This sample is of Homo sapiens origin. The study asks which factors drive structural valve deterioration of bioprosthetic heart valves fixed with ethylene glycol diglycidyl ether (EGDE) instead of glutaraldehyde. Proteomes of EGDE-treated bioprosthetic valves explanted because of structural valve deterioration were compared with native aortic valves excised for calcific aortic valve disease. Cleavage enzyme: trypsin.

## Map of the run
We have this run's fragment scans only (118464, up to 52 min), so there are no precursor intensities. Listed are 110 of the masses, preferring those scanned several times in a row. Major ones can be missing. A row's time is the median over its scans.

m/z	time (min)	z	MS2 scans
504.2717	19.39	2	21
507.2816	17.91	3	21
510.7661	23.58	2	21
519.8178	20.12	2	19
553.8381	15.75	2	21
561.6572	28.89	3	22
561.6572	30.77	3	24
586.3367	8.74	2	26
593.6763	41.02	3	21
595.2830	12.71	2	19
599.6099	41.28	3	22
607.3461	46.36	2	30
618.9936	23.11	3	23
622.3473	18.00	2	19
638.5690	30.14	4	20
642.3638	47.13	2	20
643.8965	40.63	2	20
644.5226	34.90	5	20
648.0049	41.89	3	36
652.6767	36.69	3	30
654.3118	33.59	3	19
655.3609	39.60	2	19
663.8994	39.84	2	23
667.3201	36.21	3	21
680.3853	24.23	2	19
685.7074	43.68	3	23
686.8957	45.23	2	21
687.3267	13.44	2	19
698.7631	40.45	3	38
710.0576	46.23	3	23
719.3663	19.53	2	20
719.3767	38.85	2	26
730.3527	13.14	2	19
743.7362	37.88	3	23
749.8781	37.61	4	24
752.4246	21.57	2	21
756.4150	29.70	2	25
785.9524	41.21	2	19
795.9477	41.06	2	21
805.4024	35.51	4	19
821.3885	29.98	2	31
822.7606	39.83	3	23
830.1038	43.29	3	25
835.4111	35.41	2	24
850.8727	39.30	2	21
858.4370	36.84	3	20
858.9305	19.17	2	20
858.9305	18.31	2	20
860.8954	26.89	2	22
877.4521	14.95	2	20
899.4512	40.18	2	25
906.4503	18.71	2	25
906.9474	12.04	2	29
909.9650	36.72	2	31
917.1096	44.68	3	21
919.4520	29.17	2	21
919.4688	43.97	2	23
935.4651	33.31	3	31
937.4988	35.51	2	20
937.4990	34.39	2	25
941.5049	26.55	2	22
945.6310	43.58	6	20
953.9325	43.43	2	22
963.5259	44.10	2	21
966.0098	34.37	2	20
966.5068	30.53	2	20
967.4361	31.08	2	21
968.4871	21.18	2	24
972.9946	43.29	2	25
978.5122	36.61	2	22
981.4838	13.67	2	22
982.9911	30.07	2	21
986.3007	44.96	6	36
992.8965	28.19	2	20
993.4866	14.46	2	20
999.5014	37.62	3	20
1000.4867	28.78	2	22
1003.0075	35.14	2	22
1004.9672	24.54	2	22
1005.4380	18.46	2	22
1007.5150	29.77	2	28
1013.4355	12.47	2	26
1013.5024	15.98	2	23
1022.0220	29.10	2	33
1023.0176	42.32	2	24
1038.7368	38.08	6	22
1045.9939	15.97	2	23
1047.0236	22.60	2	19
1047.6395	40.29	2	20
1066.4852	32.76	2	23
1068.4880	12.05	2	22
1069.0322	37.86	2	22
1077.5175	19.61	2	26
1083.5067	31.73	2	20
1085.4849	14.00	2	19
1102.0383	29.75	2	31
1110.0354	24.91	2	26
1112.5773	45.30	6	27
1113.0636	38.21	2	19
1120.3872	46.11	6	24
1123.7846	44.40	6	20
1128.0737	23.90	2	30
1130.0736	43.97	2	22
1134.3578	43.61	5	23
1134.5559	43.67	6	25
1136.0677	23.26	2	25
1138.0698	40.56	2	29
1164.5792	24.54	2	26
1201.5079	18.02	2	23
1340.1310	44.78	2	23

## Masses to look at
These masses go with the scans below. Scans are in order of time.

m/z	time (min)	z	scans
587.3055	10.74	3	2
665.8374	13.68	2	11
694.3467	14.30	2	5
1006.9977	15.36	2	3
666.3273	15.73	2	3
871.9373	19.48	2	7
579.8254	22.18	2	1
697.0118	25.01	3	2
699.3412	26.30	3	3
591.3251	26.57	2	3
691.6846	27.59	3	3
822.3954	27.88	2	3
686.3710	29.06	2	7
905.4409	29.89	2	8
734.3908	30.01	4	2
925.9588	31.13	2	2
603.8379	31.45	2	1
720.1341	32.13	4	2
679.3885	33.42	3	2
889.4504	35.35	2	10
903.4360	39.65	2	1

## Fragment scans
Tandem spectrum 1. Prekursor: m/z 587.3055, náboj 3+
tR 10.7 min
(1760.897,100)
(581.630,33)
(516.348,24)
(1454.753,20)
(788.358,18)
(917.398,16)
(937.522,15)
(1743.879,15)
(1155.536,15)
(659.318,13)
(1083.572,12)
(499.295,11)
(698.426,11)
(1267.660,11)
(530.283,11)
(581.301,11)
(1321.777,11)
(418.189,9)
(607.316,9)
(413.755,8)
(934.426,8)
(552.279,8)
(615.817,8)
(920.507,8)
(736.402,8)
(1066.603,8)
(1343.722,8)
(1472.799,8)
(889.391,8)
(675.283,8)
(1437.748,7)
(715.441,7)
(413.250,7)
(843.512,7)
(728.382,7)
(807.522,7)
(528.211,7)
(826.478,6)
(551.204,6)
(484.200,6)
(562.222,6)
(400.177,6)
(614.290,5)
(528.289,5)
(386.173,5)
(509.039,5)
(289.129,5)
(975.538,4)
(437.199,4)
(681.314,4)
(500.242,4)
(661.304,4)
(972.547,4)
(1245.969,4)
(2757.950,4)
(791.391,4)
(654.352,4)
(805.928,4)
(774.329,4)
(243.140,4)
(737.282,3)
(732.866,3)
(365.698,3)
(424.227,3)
Fragment assignments:
y4 516.35
y6 +QA 715.44
y7 +Q 843.51
y8 +E 972.55
y10++ +EE 615.82
y11 +L 1343.72
y12++ +Q 736.40
b2 +C[Carbamidomethyl]K 289.13
b4 +QL 530.28
b5 +E 659.32
b6 +E 788.36
b7 +E 917.40
y6-NH3 698.43
y7-NH3 826.48
y9-H2O 1083.57
y10-NH3++ 607.32
y12-NH3 1454.75
b6-NH3++ 386.17
p-H2O+++ 581.30
p-NH3+++ 581.63
Leading candidate: C[Carbamidomethyl]KQLEEEQQALQKK 99%

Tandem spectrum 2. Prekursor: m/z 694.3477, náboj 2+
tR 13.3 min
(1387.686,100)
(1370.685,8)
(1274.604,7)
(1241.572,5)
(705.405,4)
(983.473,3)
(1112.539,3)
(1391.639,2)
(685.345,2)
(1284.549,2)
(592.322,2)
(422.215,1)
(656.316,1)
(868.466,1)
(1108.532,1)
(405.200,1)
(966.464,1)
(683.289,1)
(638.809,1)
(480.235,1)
Fragment assignments:
y3 +EEK 405.20
y5 +YD 683.29
y10 1274.60
b3 +INH[Carbamidomethyl] 422.22
b5 +GI 592.32
b6 +L 705.41
b7 +Y 868.47
b9 +DE 1112.54
b10 +E 1241.57
p-H2O++ 685.35
p 1387.69
Leading candidate: INH[Carbamidomethyl]GILYDEEK 65% or [Carbamidomethyl]-INHGILYDEEK 5%
Same sequence; the site is what is uncertain.

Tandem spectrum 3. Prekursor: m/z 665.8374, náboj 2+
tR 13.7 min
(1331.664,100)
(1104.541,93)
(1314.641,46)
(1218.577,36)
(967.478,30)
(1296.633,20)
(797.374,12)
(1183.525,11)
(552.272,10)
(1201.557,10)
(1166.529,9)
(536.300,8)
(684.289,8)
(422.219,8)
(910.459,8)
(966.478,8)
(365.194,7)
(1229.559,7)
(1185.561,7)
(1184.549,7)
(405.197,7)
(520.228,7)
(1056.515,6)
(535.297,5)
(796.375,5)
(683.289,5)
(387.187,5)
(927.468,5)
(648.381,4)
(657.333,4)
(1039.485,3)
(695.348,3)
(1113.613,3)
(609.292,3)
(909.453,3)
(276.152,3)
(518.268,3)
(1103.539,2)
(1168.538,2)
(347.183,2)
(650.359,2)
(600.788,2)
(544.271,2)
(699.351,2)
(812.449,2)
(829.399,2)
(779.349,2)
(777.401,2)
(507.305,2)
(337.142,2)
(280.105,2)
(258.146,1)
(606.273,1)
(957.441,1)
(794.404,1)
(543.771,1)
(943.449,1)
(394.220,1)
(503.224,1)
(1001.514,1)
Fragment assignments:
y2 +EK 276.15
y3 +E 405.20
y4 +D 520.23
y5 +Y 683.29
y6 +L 796.38
y7 +I 909.45
y8 +G 966.48
y9 +H 1103.54
y9++ 552.27
y10++ +N 609.29
b3 +INH 365.19
b4 +G 422.22
b5 +I 535.30
b6 +L 648.38
b10 1184.55
y2-H2O 258.15
y3-H2O 387.19
y6-NH3 779.35
y10-NH3++ 600.79
b3-H2O 347.18
b5-NH3 518.27
b10-H2O 1166.53
a4 394.22
a5 507.31
p-NH3++ 657.33
b10 M+1 1185.56
Leading candidate: INHGILYDEEK 99%

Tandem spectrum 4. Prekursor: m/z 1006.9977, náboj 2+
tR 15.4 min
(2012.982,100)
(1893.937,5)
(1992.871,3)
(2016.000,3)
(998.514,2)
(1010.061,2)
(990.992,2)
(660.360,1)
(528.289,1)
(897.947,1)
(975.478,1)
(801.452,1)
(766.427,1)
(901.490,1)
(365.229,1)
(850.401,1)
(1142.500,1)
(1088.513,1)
Fragment assignments:
y7 660.36
b3 +HKV 365.23
b4 +Y 528.29
b9 1088.51
b16++ 897.95
b17 +V 1893.94
p 2012.98
Leading candidate: HKVYAC[Carbamidomethyl]EVTHQGLSSPVT 90%

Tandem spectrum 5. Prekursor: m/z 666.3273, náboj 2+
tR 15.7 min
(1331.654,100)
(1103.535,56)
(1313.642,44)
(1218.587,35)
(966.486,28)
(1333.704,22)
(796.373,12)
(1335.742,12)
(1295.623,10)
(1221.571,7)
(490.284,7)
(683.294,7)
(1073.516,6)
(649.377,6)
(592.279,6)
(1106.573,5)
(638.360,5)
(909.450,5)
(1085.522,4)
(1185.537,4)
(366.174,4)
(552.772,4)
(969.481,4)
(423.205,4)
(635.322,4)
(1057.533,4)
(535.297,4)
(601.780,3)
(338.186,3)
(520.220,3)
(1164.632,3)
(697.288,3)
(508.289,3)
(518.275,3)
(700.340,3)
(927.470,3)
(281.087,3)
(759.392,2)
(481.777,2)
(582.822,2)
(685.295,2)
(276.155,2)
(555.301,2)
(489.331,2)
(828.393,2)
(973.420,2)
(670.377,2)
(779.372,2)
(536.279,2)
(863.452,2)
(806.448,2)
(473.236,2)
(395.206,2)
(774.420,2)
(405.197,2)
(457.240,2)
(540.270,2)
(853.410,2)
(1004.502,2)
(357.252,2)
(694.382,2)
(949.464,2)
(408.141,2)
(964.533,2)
Relative to scan 3, the neutral mass is about 0.98 Da heavier. Recurring here: scan 3's y2, y3, y4, y5, y6, y7, y8 and y9. Shifted by that mass: that scan's b3 to 366.17, b4 to 423.21, b5 to 536.28, b10 to 1185.54.
Fragment assignments:
y2 +EK 276.16
y3 +E 405.20
y4 +D 520.22
y5 +Y 683.29
y6 +L 796.37
y7 +I 909.45
y8 +G 966.49
y9 +H 1103.54
y10 +N[Deamidated] 1218.59
b3 +IN[Deamidated]H 366.17
b4 +G 423.21
b5 +I 536.28
b6 +L 649.38
b8 +YD 927.47
b10 +EE 1185.54
y8-NH3 949.46
y9-H2O 1085.52
b5-H2O 518.28
a3 338.19
a4 395.21
a5 508.29
p 1331.65
int(YDE) 408.14
Leading candidate: IN[Deamidated]HGILYDEEK 95%

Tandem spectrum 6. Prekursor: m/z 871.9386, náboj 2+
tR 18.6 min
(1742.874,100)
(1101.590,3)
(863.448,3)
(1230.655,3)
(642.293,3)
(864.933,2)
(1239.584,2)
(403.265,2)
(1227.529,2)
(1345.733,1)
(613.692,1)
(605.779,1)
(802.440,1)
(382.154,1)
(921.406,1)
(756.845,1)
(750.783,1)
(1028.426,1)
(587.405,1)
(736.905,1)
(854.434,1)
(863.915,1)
Fragment assignments:
y3 +QKK 403.27
y9 1101.59
b5 642.29
b8 +EEQ 1028.43
b10 +QA 1227.53
b3-H2O 382.15
p 1742.87
Leading candidate: C[Carbamidomethyl]KQ[Ammonia-loss]LEEEQQALQKK 40%

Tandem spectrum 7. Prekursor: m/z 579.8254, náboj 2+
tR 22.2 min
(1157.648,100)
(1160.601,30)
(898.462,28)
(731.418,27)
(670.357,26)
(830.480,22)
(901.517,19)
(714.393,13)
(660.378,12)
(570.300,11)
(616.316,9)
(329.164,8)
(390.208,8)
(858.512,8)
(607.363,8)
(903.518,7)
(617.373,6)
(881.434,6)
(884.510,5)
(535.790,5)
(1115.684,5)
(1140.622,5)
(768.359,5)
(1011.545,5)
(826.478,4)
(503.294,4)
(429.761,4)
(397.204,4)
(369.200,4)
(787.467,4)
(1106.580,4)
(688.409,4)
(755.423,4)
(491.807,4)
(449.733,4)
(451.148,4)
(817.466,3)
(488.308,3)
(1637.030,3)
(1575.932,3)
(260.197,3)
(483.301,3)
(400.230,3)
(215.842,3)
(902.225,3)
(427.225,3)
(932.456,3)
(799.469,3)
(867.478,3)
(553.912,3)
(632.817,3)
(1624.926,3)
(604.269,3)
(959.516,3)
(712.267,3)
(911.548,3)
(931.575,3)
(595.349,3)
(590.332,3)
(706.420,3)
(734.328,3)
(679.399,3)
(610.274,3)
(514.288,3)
Fragment assignments:
y3 +SQR 390.21
y4 +L 503.29
y5 +R[Deamidated] 660.38
y6 +A 731.42
y7 +V 830.48
y8 +A 901.52
b3 +AWA 329.16
y6-NH3 714.39
y8-NH3 884.51
y9-NH3++ 535.79
Leading candidate: AWAVAR[Deamidated]LSQR 90%

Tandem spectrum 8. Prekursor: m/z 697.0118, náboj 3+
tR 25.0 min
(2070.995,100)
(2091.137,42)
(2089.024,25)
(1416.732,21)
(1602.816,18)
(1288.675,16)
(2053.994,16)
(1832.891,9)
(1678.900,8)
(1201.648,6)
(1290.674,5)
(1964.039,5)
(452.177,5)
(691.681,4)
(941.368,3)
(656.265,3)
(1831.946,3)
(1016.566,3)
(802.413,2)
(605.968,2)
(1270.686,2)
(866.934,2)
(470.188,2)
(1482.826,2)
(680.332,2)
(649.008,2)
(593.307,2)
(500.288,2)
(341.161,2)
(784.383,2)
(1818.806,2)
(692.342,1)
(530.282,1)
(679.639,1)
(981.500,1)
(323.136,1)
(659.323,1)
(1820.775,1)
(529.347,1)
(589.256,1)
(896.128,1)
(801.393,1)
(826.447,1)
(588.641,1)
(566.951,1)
Fragment assignments:
y5 529.35
y8 +RW[Oxidation]E 1016.57
y10 +GQ 1201.65
y11 +S 1288.68
y12 +Q 1416.73
y13 +W 1602.82
y15 +TE 1832.89
b4-NH3 470.19
b5-NH3 656.27
p 2089.02
Leading candidate: QQTEWQSGQRW[Oxidation]ELALGR 35%

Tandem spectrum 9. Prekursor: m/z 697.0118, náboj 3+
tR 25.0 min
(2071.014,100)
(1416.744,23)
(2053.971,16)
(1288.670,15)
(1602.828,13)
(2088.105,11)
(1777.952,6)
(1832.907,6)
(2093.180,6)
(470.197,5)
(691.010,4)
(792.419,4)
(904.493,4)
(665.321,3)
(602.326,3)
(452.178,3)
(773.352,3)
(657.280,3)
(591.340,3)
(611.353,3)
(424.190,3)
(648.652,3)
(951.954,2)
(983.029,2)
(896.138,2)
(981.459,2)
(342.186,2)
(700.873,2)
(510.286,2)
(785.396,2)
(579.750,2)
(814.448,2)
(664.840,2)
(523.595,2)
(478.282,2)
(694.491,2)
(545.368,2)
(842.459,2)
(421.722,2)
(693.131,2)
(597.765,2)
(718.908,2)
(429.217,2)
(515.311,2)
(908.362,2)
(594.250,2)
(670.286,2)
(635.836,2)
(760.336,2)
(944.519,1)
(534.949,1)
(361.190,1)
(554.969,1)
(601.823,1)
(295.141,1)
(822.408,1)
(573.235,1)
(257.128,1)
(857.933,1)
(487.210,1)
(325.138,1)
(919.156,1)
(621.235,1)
Fragment assignments: no assignments
Leading candidate: unknown

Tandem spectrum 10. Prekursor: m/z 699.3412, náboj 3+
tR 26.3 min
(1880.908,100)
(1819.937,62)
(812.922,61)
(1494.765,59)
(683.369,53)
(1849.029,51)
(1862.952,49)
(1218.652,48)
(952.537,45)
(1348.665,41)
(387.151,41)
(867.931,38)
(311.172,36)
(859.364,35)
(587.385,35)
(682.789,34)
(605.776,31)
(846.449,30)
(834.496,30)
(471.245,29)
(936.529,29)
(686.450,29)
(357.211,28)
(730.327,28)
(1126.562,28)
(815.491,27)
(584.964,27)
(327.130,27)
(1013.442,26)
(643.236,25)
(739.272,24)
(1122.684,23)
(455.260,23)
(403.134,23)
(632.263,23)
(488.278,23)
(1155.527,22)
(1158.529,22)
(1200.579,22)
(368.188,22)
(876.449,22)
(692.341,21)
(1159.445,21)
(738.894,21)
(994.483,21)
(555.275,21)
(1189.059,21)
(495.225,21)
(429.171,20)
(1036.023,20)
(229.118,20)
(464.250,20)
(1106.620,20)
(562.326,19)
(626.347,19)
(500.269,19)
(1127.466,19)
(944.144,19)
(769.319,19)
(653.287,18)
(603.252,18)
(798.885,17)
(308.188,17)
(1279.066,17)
Fragment assignments:
y5 587.39
y6 +V 686.45
y7 +E 815.49
y8 +H 952.54
y11++ +EAV 626.35
y13++ +GG 683.37
y14 +E 1494.77
y16++ +QE 876.45
y17 +E 1880.91
y14-H2O++ 738.89
y16-NH3++ 867.93
b3-H2O 327.13
b11-NH3 1127.47
b12-H2O++ 632.26
int(EQE) 387.15
Leading candidate: NTEQEEGGEAVHEVEVVIK 99%

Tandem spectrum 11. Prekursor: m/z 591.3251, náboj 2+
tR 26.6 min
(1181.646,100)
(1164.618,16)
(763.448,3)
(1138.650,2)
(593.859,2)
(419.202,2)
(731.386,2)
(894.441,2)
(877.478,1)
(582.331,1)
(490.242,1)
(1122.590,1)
Fragment assignments:
y6 763.45
b3 +RFN[Deamidated] 419.20
b4 +A 490.24
b6 +LQ 731.39
b7 +Y 894.44
p 1181.65
Leading candidate: RFN[Deamidated]ALQYLR 40%

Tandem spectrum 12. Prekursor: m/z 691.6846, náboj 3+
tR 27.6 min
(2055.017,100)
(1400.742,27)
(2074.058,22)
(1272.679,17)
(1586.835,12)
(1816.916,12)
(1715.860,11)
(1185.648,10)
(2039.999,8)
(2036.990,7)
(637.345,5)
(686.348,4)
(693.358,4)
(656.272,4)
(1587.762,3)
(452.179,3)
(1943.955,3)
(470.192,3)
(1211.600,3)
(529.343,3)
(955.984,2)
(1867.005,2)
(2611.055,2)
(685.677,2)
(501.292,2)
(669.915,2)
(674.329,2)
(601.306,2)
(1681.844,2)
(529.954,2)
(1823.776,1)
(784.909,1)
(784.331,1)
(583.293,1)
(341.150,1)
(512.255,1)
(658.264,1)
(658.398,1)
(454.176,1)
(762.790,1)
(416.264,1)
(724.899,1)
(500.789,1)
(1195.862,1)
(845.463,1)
Fragment assignments:
y4 416.26
y5 +L 529.34
y6 +E 658.40
y8++ +RW 500.79
y10 +GQ 1185.65
y11 +S 1272.68
y12 +Q 1400.74
y13 +W 1586.84
y14 +E 1715.86
y15 +T 1816.92
y13-H2O++ 784.91
b3-NH3 341.15
b4-NH3 470.19
b5-NH3 656.27
b6-NH3 784.33
p-H2O+++ 685.68
Leading candidate: QQTEWQSGQRWELALGR 90%

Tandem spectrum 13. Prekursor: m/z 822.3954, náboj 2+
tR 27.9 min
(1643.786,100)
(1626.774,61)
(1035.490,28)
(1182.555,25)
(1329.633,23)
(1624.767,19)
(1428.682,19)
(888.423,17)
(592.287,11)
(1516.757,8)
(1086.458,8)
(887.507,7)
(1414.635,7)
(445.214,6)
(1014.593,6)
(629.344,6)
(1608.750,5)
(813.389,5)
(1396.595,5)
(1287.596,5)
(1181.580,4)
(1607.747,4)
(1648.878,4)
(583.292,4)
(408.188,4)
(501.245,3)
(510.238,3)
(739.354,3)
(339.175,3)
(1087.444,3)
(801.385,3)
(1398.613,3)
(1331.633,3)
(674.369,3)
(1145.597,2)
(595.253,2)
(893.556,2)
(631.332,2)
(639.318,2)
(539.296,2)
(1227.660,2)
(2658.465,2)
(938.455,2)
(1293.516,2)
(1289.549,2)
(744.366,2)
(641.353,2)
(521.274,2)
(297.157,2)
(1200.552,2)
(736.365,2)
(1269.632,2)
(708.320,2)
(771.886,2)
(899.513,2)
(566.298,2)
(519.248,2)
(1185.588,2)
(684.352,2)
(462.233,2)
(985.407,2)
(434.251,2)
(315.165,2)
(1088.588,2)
Fragment assignments:
y3 +YYR 501.25
y4 +K 629.34
y5 +D 744.37
y6 +G 801.39
y7 +S 888.42
y8 +F 1035.49
y9 +F 1182.56
y10 +F 1329.63
y11 +V 1428.68
b3 +QSV 315.17
b4 +F 462.23
b3-H2O 297.16
b4-NH3 445.21
b6-NH3 739.35
p-H2O++ 813.39
p 1643.79
Leading candidate: QSVFFFSGDKYYR 99%

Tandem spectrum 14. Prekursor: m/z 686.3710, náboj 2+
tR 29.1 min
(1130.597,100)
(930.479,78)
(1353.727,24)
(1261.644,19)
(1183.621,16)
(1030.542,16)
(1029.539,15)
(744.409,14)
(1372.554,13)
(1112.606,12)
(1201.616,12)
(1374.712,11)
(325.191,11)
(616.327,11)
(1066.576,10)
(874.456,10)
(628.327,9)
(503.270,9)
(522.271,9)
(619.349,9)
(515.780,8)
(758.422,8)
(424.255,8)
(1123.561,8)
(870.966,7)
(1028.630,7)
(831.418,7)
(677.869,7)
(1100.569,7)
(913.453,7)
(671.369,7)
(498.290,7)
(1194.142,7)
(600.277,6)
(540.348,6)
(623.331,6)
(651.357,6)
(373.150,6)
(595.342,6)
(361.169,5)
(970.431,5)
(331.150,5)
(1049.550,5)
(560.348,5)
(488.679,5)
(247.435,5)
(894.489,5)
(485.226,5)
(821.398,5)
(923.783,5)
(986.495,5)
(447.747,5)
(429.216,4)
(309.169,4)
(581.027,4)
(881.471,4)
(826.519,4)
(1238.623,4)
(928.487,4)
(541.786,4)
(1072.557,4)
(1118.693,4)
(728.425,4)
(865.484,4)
Fragment assignments:
y4 503.27
y6 +LQ 744.41
y8 +GE 930.48
y9 +V 1029.54
y10 +T 1130.60
y11 +A 1201.62
b6 628.33
y8-NH3 913.45
y11-H2O 1183.62
b3-H2O 325.19
b4-H2O 424.26
p-NH3++ 677.87
y9 M+1 1030.54
Leading candidate: [Carbamidomethyl]-LATVGELQAAWR 85%

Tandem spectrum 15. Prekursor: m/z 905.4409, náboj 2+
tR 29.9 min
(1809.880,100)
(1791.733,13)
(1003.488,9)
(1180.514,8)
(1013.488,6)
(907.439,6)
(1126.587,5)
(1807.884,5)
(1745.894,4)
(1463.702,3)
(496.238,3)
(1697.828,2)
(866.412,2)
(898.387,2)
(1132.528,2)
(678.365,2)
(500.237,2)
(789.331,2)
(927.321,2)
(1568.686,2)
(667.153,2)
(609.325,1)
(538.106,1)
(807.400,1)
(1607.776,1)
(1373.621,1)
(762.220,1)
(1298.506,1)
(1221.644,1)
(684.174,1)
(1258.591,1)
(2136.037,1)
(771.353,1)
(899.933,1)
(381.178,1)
Fragment assignments:
y8 1003.49
y9 +E 1132.53
y12 +SW[Oxidation]F 1568.69
b5 678.37
b6 +E 807.40
p 1809.88
Leading candidate: LKSW[Oxidation]FEPLVEDM[Oxidation]QR 30% or LKSW[Oxidation]FEP[Oxidation]LVEDMQR 5%
Same sequence; the site is what is uncertain.

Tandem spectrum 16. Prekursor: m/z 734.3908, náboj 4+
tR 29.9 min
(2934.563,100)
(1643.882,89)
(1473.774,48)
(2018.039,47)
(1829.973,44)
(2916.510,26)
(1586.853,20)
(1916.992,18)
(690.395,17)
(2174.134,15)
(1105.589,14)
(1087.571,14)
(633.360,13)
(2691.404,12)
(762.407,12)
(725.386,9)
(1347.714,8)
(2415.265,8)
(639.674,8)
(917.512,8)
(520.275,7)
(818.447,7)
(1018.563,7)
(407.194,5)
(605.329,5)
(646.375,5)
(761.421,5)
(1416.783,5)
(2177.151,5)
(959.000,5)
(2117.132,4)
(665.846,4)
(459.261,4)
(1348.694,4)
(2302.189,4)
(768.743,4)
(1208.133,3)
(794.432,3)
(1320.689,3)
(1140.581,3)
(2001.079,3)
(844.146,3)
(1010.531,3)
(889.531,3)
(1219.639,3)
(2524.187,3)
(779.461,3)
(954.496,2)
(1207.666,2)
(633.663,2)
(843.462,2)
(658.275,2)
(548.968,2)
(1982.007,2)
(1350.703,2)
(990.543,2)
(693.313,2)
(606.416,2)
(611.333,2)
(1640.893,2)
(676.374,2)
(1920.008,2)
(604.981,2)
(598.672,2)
Fragment assignments:
y6 690.40
y13 1473.77
y14 +L 1586.85
y15 +G 1643.88
y16 +W 1829.97
y17 +S 1916.99
y17++ 959.00
y17+++ 639.67
y18 +T 2018.04
y19 +V 2117.13
y20 +G 2174.13
y20++ 1087.57
y20+++ 725.39
y21 +Q 2302.19
y22 +L 2415.27
y22++ 1208.13
y23+++ +I 843.46
y24 +Y 2691.40
b3 +DKY 407.19
b4 +I 520.28
b5 +L 633.36
b6 +Q 761.42
b7 +G 818.45
b8 +V 917.51
b8++ 459.26
b9 +T 1018.56
b10 +S 1105.59
b12 +WG 1348.69
b12-H2O++ 665.85
a12 1320.69
p 2934.56
Leading candidate: DKYILQGVTSWGLGC[Carbamidomethyl]ARPNKPGVYVR 99%

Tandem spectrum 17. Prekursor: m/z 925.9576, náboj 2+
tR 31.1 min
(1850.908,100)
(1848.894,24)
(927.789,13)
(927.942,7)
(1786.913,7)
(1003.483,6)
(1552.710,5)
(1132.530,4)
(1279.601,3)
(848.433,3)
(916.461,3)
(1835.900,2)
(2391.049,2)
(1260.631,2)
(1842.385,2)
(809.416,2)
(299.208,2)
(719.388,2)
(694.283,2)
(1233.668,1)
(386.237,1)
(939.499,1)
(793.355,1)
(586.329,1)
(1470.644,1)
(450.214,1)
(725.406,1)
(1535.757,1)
Fragment assignments:
y3 +M[Oxidation]QR 450.21
y5 +ED 694.28
y6 +V 793.36
y8 +PL 1003.48
y9 +E 1132.53
y10 +F 1279.60
y12 +SW 1552.71
b2 +[Carbamidomethyl]-LK 299.21
b3 +S 386.24
b5 +WF 719.39
b6 +E 848.43
p 1850.91
Leading candidate: [Carbamidomethyl]-LKSWFEPLVEDM[Oxidation]QR 25% or LK[Carbamidomethyl]SWFEPLVEDM[Oxidation]QR 10%
Same sequence; the site is what is uncertain.

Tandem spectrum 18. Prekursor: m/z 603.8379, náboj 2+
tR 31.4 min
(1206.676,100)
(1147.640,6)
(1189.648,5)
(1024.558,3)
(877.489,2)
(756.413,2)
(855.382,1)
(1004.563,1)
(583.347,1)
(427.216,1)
Fragment assignments:
y7 877.49
y8 +F 1024.56
b6 756.41
b3-NH3 427.22
p 1206.68
Leading candidate: [Delta:H(2)C(2)]-RFNALQYLR 35%

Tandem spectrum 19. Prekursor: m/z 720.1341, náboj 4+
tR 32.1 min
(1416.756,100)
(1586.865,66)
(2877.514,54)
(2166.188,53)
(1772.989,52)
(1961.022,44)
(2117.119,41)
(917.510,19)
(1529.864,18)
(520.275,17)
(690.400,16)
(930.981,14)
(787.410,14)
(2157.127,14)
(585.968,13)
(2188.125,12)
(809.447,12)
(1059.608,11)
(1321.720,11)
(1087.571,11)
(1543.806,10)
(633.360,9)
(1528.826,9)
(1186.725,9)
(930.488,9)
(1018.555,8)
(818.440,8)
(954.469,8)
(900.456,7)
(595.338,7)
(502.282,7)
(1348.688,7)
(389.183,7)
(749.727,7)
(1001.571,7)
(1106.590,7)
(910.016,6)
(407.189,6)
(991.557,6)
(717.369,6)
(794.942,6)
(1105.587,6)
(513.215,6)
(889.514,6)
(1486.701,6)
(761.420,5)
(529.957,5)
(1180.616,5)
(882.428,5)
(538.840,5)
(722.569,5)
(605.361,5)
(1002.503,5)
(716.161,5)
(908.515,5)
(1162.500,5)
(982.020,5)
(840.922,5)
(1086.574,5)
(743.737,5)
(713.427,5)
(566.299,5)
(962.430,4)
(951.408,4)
Against scan 16, the neutral mass is about 57.03 Da lighter. The peaks in common include that scan's b5, b6, b7, b8, b9, b10, b12 and y6. Shifted by that mass, divided by the ion's charge: that scan's y13 to 1416.76, y15 to 1586.87, y17++ to 930.49, y18 to 1961.02, y20 to 2117.12.
Fragment assignments:
y6 690.40
y13 1416.76
y15 +GL 1586.87
y17++ +SW 930.49
y18 +T 1961.02
y20 +GV 2117.12
b3 +DKY 407.19
b4 +I 520.28
b5 +L 633.36
b6 +Q 761.42
b7 +G 818.44
b8 +V 917.51
b9 +T 1018.56
b10 +S 1105.59
b12 +WG 1348.69
b20 2188.13
b3-H2O 389.18
b10-H2O 1087.57
a5 605.36
a8 889.51
p 2877.51
b10 M+1 1106.59
Leading candidate: DKYILQGVTSWGLGCARPNKPGVYVR 90%

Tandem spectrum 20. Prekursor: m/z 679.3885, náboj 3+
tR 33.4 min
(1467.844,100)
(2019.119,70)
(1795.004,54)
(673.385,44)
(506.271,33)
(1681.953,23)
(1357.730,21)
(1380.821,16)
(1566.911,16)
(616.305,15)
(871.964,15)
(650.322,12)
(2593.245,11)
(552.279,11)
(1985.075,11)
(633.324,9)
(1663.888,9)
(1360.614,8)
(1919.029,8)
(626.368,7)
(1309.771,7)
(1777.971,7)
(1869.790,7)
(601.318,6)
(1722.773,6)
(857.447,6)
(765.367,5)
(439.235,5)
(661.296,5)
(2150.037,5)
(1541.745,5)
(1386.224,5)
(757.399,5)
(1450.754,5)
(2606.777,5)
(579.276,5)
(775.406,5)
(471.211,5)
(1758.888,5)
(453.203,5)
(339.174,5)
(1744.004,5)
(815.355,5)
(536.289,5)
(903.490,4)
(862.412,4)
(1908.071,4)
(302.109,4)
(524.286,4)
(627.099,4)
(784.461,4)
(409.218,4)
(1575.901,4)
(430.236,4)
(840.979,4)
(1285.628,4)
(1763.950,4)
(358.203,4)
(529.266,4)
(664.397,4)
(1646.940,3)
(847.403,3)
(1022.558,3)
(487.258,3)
Fragment assignments:
y4 430.24
y6 +PV 626.37
y12 1309.77
y13 +A 1380.82
y14 +S 1467.84
y15 +V 1566.91
y16++ +N 840.98
y17 +N 1795.00
y18 +I 1908.07
y17-NH3 1777.97
b4-NH3 453.20
b5-NH3 552.28
p-H2O+++ 673.39
Leading candidate: QINNVSAMLVLARPVTGPR 99%

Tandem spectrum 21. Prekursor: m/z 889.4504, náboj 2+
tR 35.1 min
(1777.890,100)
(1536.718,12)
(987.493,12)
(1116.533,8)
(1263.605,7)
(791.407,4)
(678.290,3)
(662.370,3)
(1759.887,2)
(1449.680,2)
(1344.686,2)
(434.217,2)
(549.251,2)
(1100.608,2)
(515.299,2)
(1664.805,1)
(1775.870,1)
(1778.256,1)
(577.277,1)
Fragment assignments:
y3 +MQR 434.22
y4 +D 549.25
y5 +E 678.29
y8 +PLV 987.49
y9 +E 1116.53
y10 +F 1263.61
y11 +W 1449.68
y12 +S 1536.72
y13 +K 1664.81
b4 515.30
b5 +F 662.37
b6 +E 791.41
b9 +PLV 1100.61
b11 +ED 1344.69
p 1777.89
Leading candidate: LKSWFEPLVEDMQR 99%

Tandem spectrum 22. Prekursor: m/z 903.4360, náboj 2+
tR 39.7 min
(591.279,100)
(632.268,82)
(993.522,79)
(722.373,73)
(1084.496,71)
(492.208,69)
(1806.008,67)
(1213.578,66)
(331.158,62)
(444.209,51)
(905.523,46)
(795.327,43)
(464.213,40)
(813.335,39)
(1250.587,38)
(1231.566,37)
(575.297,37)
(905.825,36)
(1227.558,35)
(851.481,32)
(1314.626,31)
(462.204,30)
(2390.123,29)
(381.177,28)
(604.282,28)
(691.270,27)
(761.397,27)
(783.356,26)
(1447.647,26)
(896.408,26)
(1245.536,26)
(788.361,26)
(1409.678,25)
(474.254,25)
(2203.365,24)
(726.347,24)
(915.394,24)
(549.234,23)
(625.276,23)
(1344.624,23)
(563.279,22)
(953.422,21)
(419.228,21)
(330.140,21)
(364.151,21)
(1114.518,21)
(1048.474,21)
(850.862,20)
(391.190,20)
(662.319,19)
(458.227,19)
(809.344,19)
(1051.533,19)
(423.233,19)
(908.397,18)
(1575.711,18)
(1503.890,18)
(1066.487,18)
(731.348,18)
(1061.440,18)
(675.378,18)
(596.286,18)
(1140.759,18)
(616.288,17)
Fragment assignments:
y4 474.25
y5 +T 575.30
y6 +F 722.37
y9 +TGI 993.52
b4 331.16
b5 +M 462.20
b6 +S 549.23
b8 +TY 813.34
b11 +TGI 1084.50
b12 +F 1231.57
b14 +TD 1447.65
b15 +Q 1575.71
b7-H2O 632.27
b8-H2O 795.33
b10-H2O 953.42
b11-H2O 1066.49
b12-H2O 1213.58
b13-H2O 1314.63
int(FTD) 364.15
int(TGIF) 419.23
int(TDQV) 444.21
int(FTDQ) 492.21
Leading candidate: STAAMSTYTGIFTDQVL 99%

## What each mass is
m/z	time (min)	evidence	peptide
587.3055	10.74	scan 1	C[Carbamidomethyl]KQLEEEQQALQKK
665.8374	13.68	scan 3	INHGILYDEEK
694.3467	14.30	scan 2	INH[Carbamidomethyl]GILYDEEK (uncertain)
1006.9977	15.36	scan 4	HKVYAC[Carbamidomethyl]EVTHQGLSSPVT
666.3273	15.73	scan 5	IN[Deamidated]HGILYDEEK
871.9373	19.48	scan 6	C[Carbamidomethyl]KQ[Ammonia-loss]LEEEQQALQKK (only a guess)
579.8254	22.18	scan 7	AWAVAR[Deamidated]LSQR
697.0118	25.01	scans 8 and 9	QQTEWQSGQRW[Oxidation]ELALGR (only a guess)
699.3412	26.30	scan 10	NTEQEEGGEAVHEVEVVIK
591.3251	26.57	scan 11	RFN[Deamidated]ALQYLR (only a guess)
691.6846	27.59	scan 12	QQTEWQSGQRWELALGR
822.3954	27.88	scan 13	QSVFFFSGDKYYR
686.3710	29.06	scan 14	[Carbamidomethyl]-LATVGELQAAWR
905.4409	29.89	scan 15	LKSW[Oxidation]FEPLVEDM[Oxidation]QR (only a guess)
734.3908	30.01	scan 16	DKYILQGVTSWGLGC[Carbamidomethyl]ARPNKPGVYVR
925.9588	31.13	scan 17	[Carbamidomethyl]-LKSWFEPLVEDM[Oxidation]QR (only a guess)
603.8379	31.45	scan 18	[Delta:H(2)C(2)]-RFNALQYLR (only a guess)
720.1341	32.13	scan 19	DKYILQGVTSWGLGCARPNKPGVYVR
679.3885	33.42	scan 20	QINNVSAMLVLARPVTGPR
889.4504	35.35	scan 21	LKSWFEPLVEDMQR
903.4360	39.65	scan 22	STAAMSTYTGIFTDQVL